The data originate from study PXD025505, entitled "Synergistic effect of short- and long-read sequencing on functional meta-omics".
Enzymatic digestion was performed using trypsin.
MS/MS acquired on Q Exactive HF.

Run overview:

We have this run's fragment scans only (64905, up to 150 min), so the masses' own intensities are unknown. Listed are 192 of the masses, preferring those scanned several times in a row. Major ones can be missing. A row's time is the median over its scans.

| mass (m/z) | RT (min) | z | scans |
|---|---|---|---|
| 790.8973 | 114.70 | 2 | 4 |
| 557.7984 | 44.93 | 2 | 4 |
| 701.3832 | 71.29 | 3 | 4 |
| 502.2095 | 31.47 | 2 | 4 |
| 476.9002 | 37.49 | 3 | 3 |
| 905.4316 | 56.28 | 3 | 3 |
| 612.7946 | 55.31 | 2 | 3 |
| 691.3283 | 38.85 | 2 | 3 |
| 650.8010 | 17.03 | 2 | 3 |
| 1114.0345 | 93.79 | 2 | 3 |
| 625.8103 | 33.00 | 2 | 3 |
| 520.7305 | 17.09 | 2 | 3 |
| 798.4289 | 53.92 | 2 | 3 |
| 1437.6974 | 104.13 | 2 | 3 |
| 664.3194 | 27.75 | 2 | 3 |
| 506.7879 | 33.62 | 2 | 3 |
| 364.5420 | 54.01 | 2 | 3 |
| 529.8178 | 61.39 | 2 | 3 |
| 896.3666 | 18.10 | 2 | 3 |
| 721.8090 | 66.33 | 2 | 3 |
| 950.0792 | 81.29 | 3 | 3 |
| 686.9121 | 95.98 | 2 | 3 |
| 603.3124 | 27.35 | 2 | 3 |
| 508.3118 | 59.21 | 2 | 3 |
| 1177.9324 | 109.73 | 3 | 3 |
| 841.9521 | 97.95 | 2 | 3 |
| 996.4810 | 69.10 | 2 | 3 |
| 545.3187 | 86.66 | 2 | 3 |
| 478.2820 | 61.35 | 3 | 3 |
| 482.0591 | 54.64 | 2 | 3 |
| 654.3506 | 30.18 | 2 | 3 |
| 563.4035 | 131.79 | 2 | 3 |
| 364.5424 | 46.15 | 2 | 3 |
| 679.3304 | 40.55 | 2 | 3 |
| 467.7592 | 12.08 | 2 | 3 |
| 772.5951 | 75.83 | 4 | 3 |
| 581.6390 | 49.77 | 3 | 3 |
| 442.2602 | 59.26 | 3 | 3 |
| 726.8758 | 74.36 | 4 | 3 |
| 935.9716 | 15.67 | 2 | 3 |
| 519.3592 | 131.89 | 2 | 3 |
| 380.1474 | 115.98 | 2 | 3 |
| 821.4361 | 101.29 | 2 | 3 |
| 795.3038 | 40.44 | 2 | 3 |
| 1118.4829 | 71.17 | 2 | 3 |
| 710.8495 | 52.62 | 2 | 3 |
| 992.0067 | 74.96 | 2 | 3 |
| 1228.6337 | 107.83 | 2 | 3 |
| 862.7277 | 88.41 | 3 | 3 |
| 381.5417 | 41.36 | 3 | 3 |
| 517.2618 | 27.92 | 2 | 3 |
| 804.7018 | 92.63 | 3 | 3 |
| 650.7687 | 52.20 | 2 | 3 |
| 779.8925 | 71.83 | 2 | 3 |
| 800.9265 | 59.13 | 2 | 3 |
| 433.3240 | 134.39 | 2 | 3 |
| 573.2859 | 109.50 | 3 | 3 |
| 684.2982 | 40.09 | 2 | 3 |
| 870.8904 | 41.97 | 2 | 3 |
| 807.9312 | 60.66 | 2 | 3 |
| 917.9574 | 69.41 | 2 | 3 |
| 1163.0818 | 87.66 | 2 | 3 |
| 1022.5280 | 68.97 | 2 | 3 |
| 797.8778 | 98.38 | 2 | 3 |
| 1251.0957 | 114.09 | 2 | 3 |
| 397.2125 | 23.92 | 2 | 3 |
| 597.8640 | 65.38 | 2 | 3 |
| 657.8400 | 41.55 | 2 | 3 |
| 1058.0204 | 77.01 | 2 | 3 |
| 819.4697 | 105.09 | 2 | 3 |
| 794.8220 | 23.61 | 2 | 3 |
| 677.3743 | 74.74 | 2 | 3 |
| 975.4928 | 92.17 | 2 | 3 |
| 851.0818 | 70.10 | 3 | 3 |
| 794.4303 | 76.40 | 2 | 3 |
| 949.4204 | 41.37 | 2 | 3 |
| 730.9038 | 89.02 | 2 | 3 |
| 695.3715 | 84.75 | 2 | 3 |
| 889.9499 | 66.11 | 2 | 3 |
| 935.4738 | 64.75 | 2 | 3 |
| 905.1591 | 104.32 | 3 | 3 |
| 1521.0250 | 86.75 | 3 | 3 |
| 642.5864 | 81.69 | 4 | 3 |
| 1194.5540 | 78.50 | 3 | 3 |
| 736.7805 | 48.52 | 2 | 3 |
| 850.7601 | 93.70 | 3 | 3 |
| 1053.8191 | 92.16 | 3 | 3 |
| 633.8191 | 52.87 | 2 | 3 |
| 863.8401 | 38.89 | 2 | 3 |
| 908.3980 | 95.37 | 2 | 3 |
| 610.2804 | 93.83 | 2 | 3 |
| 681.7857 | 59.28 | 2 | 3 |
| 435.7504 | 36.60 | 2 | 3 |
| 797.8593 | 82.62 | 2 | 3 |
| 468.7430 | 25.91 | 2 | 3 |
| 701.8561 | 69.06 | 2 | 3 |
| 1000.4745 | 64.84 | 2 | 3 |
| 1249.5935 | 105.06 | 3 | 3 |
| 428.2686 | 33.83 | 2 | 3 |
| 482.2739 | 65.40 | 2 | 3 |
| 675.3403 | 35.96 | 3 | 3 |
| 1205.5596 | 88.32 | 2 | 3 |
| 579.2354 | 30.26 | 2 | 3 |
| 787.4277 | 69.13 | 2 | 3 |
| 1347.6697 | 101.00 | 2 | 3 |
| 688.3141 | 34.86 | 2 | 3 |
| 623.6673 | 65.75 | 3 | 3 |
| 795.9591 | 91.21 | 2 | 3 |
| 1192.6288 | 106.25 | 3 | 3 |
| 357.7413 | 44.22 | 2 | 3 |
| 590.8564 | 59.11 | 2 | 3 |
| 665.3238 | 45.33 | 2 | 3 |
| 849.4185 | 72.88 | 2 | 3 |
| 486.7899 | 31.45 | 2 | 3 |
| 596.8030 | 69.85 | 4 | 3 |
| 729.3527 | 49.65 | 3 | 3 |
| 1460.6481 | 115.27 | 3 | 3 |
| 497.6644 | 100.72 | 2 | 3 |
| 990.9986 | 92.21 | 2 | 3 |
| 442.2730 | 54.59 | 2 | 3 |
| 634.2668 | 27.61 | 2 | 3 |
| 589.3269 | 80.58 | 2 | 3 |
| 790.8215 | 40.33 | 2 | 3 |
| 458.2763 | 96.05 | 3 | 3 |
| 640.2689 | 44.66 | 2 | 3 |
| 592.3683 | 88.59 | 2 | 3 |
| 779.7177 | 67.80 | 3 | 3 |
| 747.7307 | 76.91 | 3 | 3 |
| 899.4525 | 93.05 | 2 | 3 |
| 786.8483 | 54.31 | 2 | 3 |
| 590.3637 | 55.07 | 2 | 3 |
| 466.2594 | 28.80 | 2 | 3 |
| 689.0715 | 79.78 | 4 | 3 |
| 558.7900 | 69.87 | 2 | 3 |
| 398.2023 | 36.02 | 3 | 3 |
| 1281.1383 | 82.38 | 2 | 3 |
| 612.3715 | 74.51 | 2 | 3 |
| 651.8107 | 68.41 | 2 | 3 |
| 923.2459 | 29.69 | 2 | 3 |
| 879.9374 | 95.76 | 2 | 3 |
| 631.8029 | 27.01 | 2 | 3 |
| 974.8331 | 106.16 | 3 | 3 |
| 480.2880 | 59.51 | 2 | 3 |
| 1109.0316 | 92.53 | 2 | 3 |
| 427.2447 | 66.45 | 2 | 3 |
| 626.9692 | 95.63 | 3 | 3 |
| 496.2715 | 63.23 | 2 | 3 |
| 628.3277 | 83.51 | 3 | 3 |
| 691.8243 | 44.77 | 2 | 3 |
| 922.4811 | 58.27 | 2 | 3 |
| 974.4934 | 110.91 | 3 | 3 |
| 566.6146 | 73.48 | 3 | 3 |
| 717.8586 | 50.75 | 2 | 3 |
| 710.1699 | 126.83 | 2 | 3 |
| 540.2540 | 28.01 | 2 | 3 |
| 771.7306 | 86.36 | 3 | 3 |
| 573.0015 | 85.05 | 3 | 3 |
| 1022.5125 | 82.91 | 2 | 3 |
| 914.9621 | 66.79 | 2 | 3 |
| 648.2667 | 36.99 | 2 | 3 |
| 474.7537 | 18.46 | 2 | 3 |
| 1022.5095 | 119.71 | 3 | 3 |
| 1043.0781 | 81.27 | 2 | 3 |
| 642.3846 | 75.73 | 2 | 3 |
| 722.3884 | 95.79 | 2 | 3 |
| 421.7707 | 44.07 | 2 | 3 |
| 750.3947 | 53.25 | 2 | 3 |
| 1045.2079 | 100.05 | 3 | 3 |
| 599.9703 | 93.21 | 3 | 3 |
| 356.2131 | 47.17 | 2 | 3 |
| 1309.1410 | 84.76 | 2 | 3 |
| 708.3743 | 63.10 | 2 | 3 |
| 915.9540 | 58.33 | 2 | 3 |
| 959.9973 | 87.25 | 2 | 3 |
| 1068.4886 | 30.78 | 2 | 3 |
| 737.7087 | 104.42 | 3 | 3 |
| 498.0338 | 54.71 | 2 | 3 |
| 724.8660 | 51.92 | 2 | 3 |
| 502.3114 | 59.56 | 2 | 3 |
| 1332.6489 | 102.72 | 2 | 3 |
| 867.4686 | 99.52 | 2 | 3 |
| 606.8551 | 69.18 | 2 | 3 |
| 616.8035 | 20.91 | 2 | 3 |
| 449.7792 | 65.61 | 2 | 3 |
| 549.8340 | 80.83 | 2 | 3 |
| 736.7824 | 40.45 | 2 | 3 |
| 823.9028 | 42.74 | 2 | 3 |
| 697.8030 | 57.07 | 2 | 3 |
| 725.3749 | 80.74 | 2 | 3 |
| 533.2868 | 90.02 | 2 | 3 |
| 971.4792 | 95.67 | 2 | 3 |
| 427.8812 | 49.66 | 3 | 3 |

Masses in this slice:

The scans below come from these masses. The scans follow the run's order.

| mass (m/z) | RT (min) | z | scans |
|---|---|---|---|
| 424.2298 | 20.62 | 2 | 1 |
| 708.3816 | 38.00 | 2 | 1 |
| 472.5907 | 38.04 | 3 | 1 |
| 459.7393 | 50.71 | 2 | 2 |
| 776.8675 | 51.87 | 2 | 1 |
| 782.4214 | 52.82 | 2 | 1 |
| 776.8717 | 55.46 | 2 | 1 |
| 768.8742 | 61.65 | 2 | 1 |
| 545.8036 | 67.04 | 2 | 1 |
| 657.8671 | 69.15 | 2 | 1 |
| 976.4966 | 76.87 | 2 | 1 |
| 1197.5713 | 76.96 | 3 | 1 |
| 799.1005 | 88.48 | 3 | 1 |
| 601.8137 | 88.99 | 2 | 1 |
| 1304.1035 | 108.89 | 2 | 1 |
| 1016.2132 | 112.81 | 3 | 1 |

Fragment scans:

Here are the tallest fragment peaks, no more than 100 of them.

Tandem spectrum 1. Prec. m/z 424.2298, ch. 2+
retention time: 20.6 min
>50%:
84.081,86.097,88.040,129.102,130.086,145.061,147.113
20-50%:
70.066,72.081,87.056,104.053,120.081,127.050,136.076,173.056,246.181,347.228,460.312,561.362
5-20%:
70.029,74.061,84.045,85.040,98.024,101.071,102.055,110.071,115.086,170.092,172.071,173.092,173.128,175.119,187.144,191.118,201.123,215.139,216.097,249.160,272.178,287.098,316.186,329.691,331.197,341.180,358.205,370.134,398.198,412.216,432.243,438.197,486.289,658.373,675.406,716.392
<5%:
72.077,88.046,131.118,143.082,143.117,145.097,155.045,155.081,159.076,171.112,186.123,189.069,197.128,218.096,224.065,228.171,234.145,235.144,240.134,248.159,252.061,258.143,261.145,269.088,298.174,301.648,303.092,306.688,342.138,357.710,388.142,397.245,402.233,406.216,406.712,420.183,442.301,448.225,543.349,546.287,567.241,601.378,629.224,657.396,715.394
Marked peaks:
147.113 → y1
246.181 → y2
347.228 → y3
460.312 → y4
561.362 → y5
675.406 → y6
173.056 → b2
287.098 → b3
388.142 → b4
129.102 → y1-H2O
130.086 → y1-NH3
228.171 → y2-H2O
442.301 → y4-H2O
543.349 → y5-H2O
272.178 → y5-H2O^2
657.396 → y6-H2O
658.373 → y6-NH3
329.691 → y6-NH3^2
715.394 → y7-NH3
357.710 → y7-H2O^2
358.205 → y7-NH3^2
155.045 → b2-H2O
269.088 → b3-H2O
370.134 → b4-H2O
88.040 → a1
145.061 → a2
172.071 → internal GN
173.128 → internal TV-CO
187.144 → internal TL-CO
197.128 → internal TL-H2O
201.123 → internal TV
215.139 → internal TL
216.097 → internal NT
298.174 → internal TLT-H2O
316.186 → internal TLT
72.081 → imm. V
74.061 → imm. T
84.081 → imm. K-NH3
86.097 → imm. L/I
87.056 → imm. N
Sequence: DGNTLTVK
Estimated probability: 99%

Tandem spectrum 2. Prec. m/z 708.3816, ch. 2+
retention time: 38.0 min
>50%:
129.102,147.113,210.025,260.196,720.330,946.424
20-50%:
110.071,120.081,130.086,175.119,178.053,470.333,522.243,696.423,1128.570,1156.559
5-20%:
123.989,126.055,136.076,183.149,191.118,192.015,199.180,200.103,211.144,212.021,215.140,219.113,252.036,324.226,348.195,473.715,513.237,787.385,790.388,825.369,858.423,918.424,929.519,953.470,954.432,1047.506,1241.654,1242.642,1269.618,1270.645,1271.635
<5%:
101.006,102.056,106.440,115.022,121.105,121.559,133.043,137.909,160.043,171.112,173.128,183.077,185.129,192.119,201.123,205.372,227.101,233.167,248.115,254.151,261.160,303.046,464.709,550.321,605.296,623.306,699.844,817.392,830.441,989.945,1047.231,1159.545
Marked peaks:
147.113 → y1
260.196 → y2
470.333 → y4
696.423 → y6
219.113 → b2
720.330 → b6
946.424 → b8
473.715 → b8^2
522.243 → b9^2
1156.559 → b10
129.102 → y1-H2O
130.086 → y1-NH3
464.709 → b8-H2O^2
513.237 → b9-H2O^2
191.118 → a2
918.424 → a8
1128.570 → a10
183.149 → internal PI-CO
211.144 → internal PI
227.101 → internal PE
324.226 → internal PII
550.321 → internal PEPII
102.056 → imm. E
120.081 → imm. F
192.119 → a2 isotope
Sequence: AFTERDPEPIIK
Estimated probability: 98%

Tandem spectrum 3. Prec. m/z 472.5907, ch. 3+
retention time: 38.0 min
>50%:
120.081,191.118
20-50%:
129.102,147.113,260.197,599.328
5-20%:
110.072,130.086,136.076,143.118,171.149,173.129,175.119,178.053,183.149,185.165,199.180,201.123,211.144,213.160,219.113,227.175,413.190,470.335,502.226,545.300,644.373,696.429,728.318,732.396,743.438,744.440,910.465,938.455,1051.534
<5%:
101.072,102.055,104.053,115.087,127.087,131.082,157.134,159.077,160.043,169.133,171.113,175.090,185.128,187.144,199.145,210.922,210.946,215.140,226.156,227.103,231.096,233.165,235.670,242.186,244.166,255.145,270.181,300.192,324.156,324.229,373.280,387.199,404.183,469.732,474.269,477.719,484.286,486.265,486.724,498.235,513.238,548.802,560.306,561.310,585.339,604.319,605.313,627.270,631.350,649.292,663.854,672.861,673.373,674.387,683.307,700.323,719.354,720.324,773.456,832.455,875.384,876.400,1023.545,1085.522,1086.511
Same neutral mass as scan 2, at another charge and at about the same time. Shared peaks include scan 2's b2, b6, y1, y2, y4 and y6.
Marked peaks:
147.113 → y1
260.197 → y2
373.280 → y3
187.144 → y3^2
470.335 → y4
235.670 → y4^2
300.192 → y5^2
696.429 → y6
484.286 → y8^2
548.802 → y9^2
599.328 → y10^2
672.861 → y11^2
219.113 → b2
720.324 → b6
129.102 → y1-H2O
130.086 → y1-NH3
242.186 → y2-H2O
663.854 → y11-H2O^2
513.238 → b9-H2O^2
191.118 → a2
183.149 → internal PI-CO
199.180 → internal II-CO
211.144 → internal PI
227.103 → internal PE
227.175 → internal II
231.096 → internal TE
324.156 → internal PEP
324.229 → internal PII
387.199 → internal TER
498.235 → internal ERDP
502.226 → internal TERD
102.055 → imm. E
120.081 → imm. F
Sequence: AFTERDPEPIIK
Estimated probability: 99%

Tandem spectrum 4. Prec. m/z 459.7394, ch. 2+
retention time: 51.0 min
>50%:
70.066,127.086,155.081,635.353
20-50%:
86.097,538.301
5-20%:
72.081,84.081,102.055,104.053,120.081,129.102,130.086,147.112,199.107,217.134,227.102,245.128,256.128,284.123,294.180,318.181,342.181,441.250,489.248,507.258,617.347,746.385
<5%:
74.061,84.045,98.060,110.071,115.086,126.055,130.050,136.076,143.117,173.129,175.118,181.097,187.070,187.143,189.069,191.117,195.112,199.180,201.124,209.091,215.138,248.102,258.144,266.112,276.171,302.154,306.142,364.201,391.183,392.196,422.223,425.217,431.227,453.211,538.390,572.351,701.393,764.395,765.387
Marked peaks:
147.112 → y1
294.180 → y2
441.250 → y3
538.301 → y4
635.353 → y5
318.181 → y5^2
764.395 → y6
431.227 → y7^2
155.081 → b2
284.123 → b3
129.102 → y1-H2O
130.086 → y1-NH3
276.171 → y2-H2O
746.385 → y6-H2O
422.223 → y7-H2O^2
266.112 → b3-H2O
127.086 → a2
256.128 → a3
195.112 → internal PP
199.107 → internal PE-CO
209.091 → internal PE-H2O
217.134 → internal PF-CO
227.102 → internal PE
245.128 → internal PF
342.181 → internal PPF
392.196 → internal PFF
489.248 → internal PPFF
70.066 → imm. P
84.045 → imm. E-H2O
84.081 → imm. K-NH3
102.055 → imm. E
120.081 → imm. F
Sequence: GPEPPFFK
Estimated probability: 99%

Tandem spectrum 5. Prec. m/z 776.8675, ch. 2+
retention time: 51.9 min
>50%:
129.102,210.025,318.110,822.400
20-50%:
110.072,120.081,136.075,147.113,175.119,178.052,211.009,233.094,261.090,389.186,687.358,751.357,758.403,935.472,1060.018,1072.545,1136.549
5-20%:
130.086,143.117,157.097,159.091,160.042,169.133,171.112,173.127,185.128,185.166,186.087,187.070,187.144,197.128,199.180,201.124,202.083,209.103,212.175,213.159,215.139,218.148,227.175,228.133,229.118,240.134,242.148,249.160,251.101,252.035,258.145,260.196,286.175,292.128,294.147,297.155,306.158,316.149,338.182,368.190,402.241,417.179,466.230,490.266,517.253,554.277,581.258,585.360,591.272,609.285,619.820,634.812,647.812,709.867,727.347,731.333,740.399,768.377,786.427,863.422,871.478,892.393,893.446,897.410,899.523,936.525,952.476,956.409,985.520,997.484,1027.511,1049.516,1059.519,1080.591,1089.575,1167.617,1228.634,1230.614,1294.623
Marked peaks:
147.113 → y1
294.147 → y2
466.230 → y4
581.258 → y5
751.357 → y7
822.400 → y8
935.472 → y9
1049.516 → y10
1136.549 → y11
261.090 → b2
318.110 → b3
417.179 → b4
731.333 → b7
129.102 → y1-H2O
130.086 → y1-NH3
758.403 → y8-CH4SO
871.478 → y9-CH4SO
985.520 → y10-CH4SO
233.094 → a2
389.186 → a4
242.148 → internal IAG
Sequence: MEGVSNIAGIDTAM[Oxidation]K
Estimated probability: 90%

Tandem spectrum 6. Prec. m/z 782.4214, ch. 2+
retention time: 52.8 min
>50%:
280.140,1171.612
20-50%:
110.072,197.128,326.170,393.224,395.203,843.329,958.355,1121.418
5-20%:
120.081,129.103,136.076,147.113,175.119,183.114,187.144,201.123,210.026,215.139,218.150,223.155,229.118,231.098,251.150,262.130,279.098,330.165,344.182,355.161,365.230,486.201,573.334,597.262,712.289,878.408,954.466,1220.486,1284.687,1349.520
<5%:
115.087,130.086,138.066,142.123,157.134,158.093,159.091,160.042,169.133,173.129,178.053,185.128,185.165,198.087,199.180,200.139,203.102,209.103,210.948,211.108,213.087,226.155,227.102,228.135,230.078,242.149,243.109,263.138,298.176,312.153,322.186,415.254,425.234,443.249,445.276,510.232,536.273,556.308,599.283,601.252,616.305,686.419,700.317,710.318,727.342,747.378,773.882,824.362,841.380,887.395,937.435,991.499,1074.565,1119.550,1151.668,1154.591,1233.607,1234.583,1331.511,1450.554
Marked peaks:
147.113 → y1
218.150 → y2
445.276 → y4
573.334 → y5
686.419 → y6
1074.565 → y9
1171.612 → y10
1284.687 → y11
280.140 → b3
393.224 → b4
747.378 → b7
991.499 → b9
1119.550 → b10
1233.607 → b11
129.103 → y1-H2O
130.086 → y1-NH3
200.139 → y2-H2O
201.123 → y2-NH3
556.308 → y5-NH3
1154.591 → y10-NH3
262.130 → b3-H2O
115.087 → a2
365.230 → a4
322.186 → internal AHL
355.161 → internal PEQ
486.201 → internal PEQM
599.283 → internal PEQMI
727.342 → internal PEQMIQ
110.072 → imm. H
Sequence: AAHLPEQMIQNIAK
Estimated probability: 99%

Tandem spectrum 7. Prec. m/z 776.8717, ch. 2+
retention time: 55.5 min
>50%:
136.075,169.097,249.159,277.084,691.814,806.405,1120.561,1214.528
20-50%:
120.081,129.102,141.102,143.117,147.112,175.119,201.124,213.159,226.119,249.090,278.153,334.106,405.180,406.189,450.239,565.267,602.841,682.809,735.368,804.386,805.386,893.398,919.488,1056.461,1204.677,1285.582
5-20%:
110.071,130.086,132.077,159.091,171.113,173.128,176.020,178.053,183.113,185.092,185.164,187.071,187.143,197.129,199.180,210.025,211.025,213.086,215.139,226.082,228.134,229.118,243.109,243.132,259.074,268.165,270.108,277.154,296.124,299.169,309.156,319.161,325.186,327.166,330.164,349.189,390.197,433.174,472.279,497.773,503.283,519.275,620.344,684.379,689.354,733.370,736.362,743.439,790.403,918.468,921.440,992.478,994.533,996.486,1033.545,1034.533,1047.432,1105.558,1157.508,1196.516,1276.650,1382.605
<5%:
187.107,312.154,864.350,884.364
Marked peaks:
147.112 → y1
278.153 → y2
349.189 → y3
450.239 → y4
565.267 → y5
735.368 → y7
806.405 → y8
919.488 → y9
1120.561 → y11
1276.650 → y13
277.084 → b2
334.106 → b3
433.174 → b4
129.102 → y1-H2O
130.086 → y1-NH3
213.086 → b2-CH4SO
259.074 → b2-H2O
270.108 → b3-CH4SO
249.090 → a2
405.180 → a4
299.169 → internal NIA
312.154 → internal IDT-H2O
330.164 → internal IDT
Sequence: M[Oxidation]EGVSNIAGIDTAMK
Estimated probability: 99%

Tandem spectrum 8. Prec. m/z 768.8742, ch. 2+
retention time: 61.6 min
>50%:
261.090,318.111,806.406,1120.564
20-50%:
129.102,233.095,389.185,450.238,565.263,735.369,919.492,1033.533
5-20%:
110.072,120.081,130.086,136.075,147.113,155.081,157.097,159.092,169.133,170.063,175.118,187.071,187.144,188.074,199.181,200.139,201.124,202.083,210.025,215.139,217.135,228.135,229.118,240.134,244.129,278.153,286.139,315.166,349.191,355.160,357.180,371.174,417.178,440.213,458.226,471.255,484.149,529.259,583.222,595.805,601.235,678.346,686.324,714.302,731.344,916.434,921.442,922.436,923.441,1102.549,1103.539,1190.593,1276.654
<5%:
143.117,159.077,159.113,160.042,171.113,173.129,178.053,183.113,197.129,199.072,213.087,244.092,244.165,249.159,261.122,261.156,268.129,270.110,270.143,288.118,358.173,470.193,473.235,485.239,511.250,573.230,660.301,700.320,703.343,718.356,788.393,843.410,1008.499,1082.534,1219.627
Relative to scan 5, this peptide measures about 15.99 Da lighter. The peaks in common include that scan's b2, b3, b4, b7 and y1. Shifted by that mass: scan 5's y2 to 278.153, y4 to 450.238, y5 to 565.263, y7 to 735.369, y8 to 806.406.
Marked peaks:
147.113 → y1
278.153 → y2
349.191 → y3
450.238 → y4
565.263 → y5
678.346 → y6
735.369 → y7
806.406 → y8
919.492 → y9
1033.533 → y10
1120.564 → y11
1219.627 → y12
1276.654 → y13
261.090 → b2
318.111 → b3
417.178 → b4
731.344 → b7
129.102 → y1-H2O
130.086 → y1-NH3
788.393 → y8-H2O
1102.549 → y11-H2O
1103.539 → y11-NH3
233.095 → a2
389.185 → a4
703.343 → a7
143.117 → internal GI-CO
157.097 → internal GV
159.077 → internal EG-CO
171.113 → internal GI
187.071 → internal EG
200.139 → internal NI-CO
201.124 → internal ID-CO
202.083 → internal SN
228.135 → internal NI
229.118 → internal ID
244.129 → internal GVS
268.129 → internal EGV-H2O
270.110 → internal DTA-H2O
286.139 → internal EGV
288.118 → internal DTA
315.166 → internal SNI
358.173 → internal GVSN
Sequence: MEGVSNIAGIDTAMK
Estimated probability: 99%

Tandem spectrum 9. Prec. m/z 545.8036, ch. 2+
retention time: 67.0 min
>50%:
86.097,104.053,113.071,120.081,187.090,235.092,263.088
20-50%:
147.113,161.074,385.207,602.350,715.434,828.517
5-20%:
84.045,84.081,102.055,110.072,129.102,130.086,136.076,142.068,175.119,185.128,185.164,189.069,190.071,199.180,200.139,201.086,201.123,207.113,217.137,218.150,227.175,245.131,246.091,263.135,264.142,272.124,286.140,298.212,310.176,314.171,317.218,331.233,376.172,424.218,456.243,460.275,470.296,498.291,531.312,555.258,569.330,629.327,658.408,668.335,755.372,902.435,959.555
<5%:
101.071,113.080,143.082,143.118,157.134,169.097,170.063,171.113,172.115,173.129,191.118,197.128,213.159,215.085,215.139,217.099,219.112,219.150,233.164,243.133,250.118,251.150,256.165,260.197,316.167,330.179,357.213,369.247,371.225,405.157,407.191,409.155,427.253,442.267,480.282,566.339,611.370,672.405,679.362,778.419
Marked peaks:
147.113 → y1
218.150 → y2
331.233 → y3
460.275 → y4
531.312 → y5
602.350 → y6
715.434 → y7
828.517 → y8
959.555 → y9
480.282 → y9^2
263.088 → b2
376.172 → b3
129.102 → y1-H2O
130.086 → y1-NH3
200.139 → y2-H2O
201.123 → y2-NH3
442.267 → y4-H2O
235.092 → a2
143.082 → internal AA
157.134 → internal LA-CO
185.128 → internal LA
199.180 → internal IL-CO
201.086 → internal AE
215.139 → internal EL-CO
217.137 → internal MI-CO
227.175 → internal IL
243.133 → internal EL
245.131 → internal MI
256.165 → internal LAA
272.124 → internal AAE
298.212 → internal ILA
314.171 → internal AEL
369.247 → internal ILAA
385.207 → internal LAAE
84.045 → imm. E-H2O
84.081 → imm. K-NH3
86.097 → imm. L/I
102.055 → imm. E
104.053 → imm. M
Sequence: MMILAAELAK
Estimated probability: 99%

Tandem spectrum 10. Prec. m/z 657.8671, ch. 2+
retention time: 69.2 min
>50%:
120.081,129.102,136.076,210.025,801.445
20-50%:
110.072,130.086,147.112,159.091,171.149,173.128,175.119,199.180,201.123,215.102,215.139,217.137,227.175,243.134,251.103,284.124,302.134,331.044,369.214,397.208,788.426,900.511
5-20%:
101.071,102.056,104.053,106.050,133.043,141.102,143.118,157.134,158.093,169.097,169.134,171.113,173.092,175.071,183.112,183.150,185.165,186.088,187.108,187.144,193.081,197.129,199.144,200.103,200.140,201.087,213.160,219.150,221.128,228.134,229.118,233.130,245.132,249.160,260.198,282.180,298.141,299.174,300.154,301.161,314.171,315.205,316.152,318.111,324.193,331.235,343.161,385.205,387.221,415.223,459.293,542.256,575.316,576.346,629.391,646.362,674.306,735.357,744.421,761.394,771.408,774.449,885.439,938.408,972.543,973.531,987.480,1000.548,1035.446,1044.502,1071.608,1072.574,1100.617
Marked peaks:
147.112 → y1
260.198 → y2
331.235 → y3
459.293 → y4
629.391 → y6
315.205 → y6^2
744.421 → y7
801.445 → y8
900.511 → y9
1100.617 → y11
215.102 → b2
302.134 → b3
415.223 → b4
129.102 → y1-H2O
130.086 → y1-NH3
284.124 → b3-H2O
397.208 → b4-H2O
187.108 → a2
387.221 → a4
298.141 → internal DSL-H2O
316.152 → internal DSL
343.161 → internal VGDA
385.205 → internal LVGD
101.071 → imm. Q
Sequence: VDSLVGDAVQAIK
Estimated probability: 99%

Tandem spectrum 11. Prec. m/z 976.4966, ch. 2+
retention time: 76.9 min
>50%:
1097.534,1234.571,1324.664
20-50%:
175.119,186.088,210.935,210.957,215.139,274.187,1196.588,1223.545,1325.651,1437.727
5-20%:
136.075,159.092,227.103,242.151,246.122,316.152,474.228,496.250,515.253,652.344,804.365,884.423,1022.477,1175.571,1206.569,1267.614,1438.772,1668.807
Marked peaks:
175.119 → y1
496.250 → y4
652.344 → y6
884.423 → y8
1097.534 → y10
1196.588 → y11
1324.664 → y13
1437.727 → y14
186.088 → b2
515.253 → b5
242.151 → internal LGA
136.075 → imm. Y
Sequence: GQVTELGAVNVMTGVYTGR
Estimated probability: 99%

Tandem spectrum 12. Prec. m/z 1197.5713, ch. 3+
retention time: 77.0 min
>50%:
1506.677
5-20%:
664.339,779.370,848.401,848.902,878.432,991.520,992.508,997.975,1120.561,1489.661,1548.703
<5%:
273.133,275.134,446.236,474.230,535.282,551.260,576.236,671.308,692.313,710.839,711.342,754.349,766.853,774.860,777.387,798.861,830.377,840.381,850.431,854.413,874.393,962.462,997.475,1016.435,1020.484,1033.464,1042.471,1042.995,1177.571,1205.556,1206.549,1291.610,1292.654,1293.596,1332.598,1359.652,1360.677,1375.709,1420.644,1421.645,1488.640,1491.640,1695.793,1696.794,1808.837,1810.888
Marked peaks:
754.349 → y13^2
997.475 → y17^2
1548.703 → y28^2
1695.793 → y30^2
1120.561 → b10
997.975 → y17^2 isotope
Sequence: TVFFDPVNSLVSGSM[Oxidation]TEQQWIDGIKSASDQ[Deamidated]MR
Estimated probability: 15%
Other candidates: TVFFDPVNSLVSGSM[Oxidation]TEQ[Deamidated]QWIDGIKSASDQMR, 5%; TVFFDPVNSLVSGSM[Oxidation]TEQQ[Deamidated]WIDGIKSASDQMR, 5%
The fragments leave the site open.

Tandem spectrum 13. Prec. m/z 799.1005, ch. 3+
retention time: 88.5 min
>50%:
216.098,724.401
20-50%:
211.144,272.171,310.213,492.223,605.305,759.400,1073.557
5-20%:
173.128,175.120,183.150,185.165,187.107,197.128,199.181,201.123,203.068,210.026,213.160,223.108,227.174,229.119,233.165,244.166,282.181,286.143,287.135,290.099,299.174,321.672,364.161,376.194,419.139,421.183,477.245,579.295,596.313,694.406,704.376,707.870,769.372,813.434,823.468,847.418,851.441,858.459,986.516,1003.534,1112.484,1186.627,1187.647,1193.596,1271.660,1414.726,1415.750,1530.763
Marked peaks:
724.401 → y6
823.468 → y7
986.516 → y8
1073.557 → y9
1186.627 → y10
1414.726 → y12
707.870 → y12^2
216.098 → b2
287.135 → b3
282.181 → internal API
310.213 → internal PIV
364.161 → internal PEH
477.245 → internal PEHI
Sequence: TNAPIVVGLDPMLSYVPEHITK selected as M+1
Estimated probability: 90%

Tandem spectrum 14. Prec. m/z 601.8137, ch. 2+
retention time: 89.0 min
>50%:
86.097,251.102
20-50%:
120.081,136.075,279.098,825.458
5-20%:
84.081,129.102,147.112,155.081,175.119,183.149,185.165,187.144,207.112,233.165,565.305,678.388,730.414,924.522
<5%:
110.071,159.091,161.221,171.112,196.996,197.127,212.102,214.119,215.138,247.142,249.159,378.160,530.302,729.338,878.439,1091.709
Marked peaks:
175.119 → y1
565.305 → y4
678.388 → y5
825.458 → y6
924.522 → y7
279.098 → b2
378.160 → b3
251.102 → a2
247.142 → internal VF
86.097 → imm. L/I
120.081 → imm. F
136.075 → imm. Y
Sequence: DYVFLNYLR
Estimated probability: 99%

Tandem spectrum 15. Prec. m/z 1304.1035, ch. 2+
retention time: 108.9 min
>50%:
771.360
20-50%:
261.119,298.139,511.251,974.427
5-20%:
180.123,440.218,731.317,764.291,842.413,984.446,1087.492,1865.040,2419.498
Marked peaks:
261.119 → y2
771.360 → y8
842.413 → y9
974.427 → b9
1087.492 → b10
298.139 → internal APE
511.251 → internal PEAAAA
Sequence: DATQENIMALATQFETAPEAAAANQ selected as M+1
Estimated probability: 55%

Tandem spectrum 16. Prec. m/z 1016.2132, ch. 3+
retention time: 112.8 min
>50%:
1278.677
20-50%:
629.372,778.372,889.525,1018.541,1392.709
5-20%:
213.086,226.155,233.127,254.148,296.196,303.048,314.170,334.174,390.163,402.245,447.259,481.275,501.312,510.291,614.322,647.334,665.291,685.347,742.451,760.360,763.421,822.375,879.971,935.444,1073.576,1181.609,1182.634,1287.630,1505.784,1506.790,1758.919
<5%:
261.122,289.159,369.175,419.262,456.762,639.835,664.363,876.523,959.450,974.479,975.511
Marked peaks:
289.159 → y2
402.245 → y3
501.312 → y4
629.372 → y6
742.451 → y7
889.525 → y8
1018.541 → y9
1181.609 → y10
1278.677 → y11
639.835 → y11^2
1392.709 → y12
1505.784 → y13
1758.919 → y16
879.971 → y16^2
334.174 → b3
447.259 → b4
647.334 → b6
778.372 → b7
974.479 → b9
1073.576 → b10
1287.630 → b12
760.360 → b7-H2O
419.262 → a4
213.086 → internal DP
233.127 → internal PY-CO
254.148 → internal PGV
261.122 → internal PY
296.196 → internal PVV
314.170 → internal IEA
369.175 → internal VDPG
390.163 → internal PYE
481.275 → internal PGVLN
510.291 → internal PVVVD
1506.790 → y13 isotope
Sequence: IGYIEAMPVVVDPGVLNPYEFIGAVINR selected as M+1
Estimated probability: 99%

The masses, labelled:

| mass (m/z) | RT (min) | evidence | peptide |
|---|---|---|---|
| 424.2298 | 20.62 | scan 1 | DGNTLTVK |
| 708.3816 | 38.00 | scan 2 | AFTERDPEPIIK |
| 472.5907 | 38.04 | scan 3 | AFTERDPEPIIK |
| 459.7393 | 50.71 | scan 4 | GPEPPFFK |
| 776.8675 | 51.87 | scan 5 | MEGVSNIAGIDTAM[Oxidation]K |
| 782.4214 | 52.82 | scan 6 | AAHLPEQMIQNIAK |
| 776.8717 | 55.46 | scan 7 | M[Oxidation]EGVSNIAGIDTAMK |
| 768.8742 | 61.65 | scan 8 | MEGVSNIAGIDTAMK |
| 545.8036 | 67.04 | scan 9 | MMILAAELAK |
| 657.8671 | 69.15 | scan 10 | VDSLVGDAVQAIK |
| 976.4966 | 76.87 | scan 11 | GQVTELGAVNVMTGVYTGR |
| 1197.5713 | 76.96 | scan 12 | TVFFDPVNSLVSGSM[Oxidation]TEQQWIDGIKSASDQ[Deamidated]MR (only a guess) |
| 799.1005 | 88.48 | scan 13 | TNAPIVVGLDPMLSYVPEHITK selected as M+1 |
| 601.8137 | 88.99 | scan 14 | DYVFLNYLR |
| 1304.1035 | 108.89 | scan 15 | DATQENIMALATQFETAPEAAAANQ selected as M+1 (uncertain) |
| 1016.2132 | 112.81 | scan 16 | IGYIEAMPVVVDPGVLNPYEFIGAVINR selected as M+1 |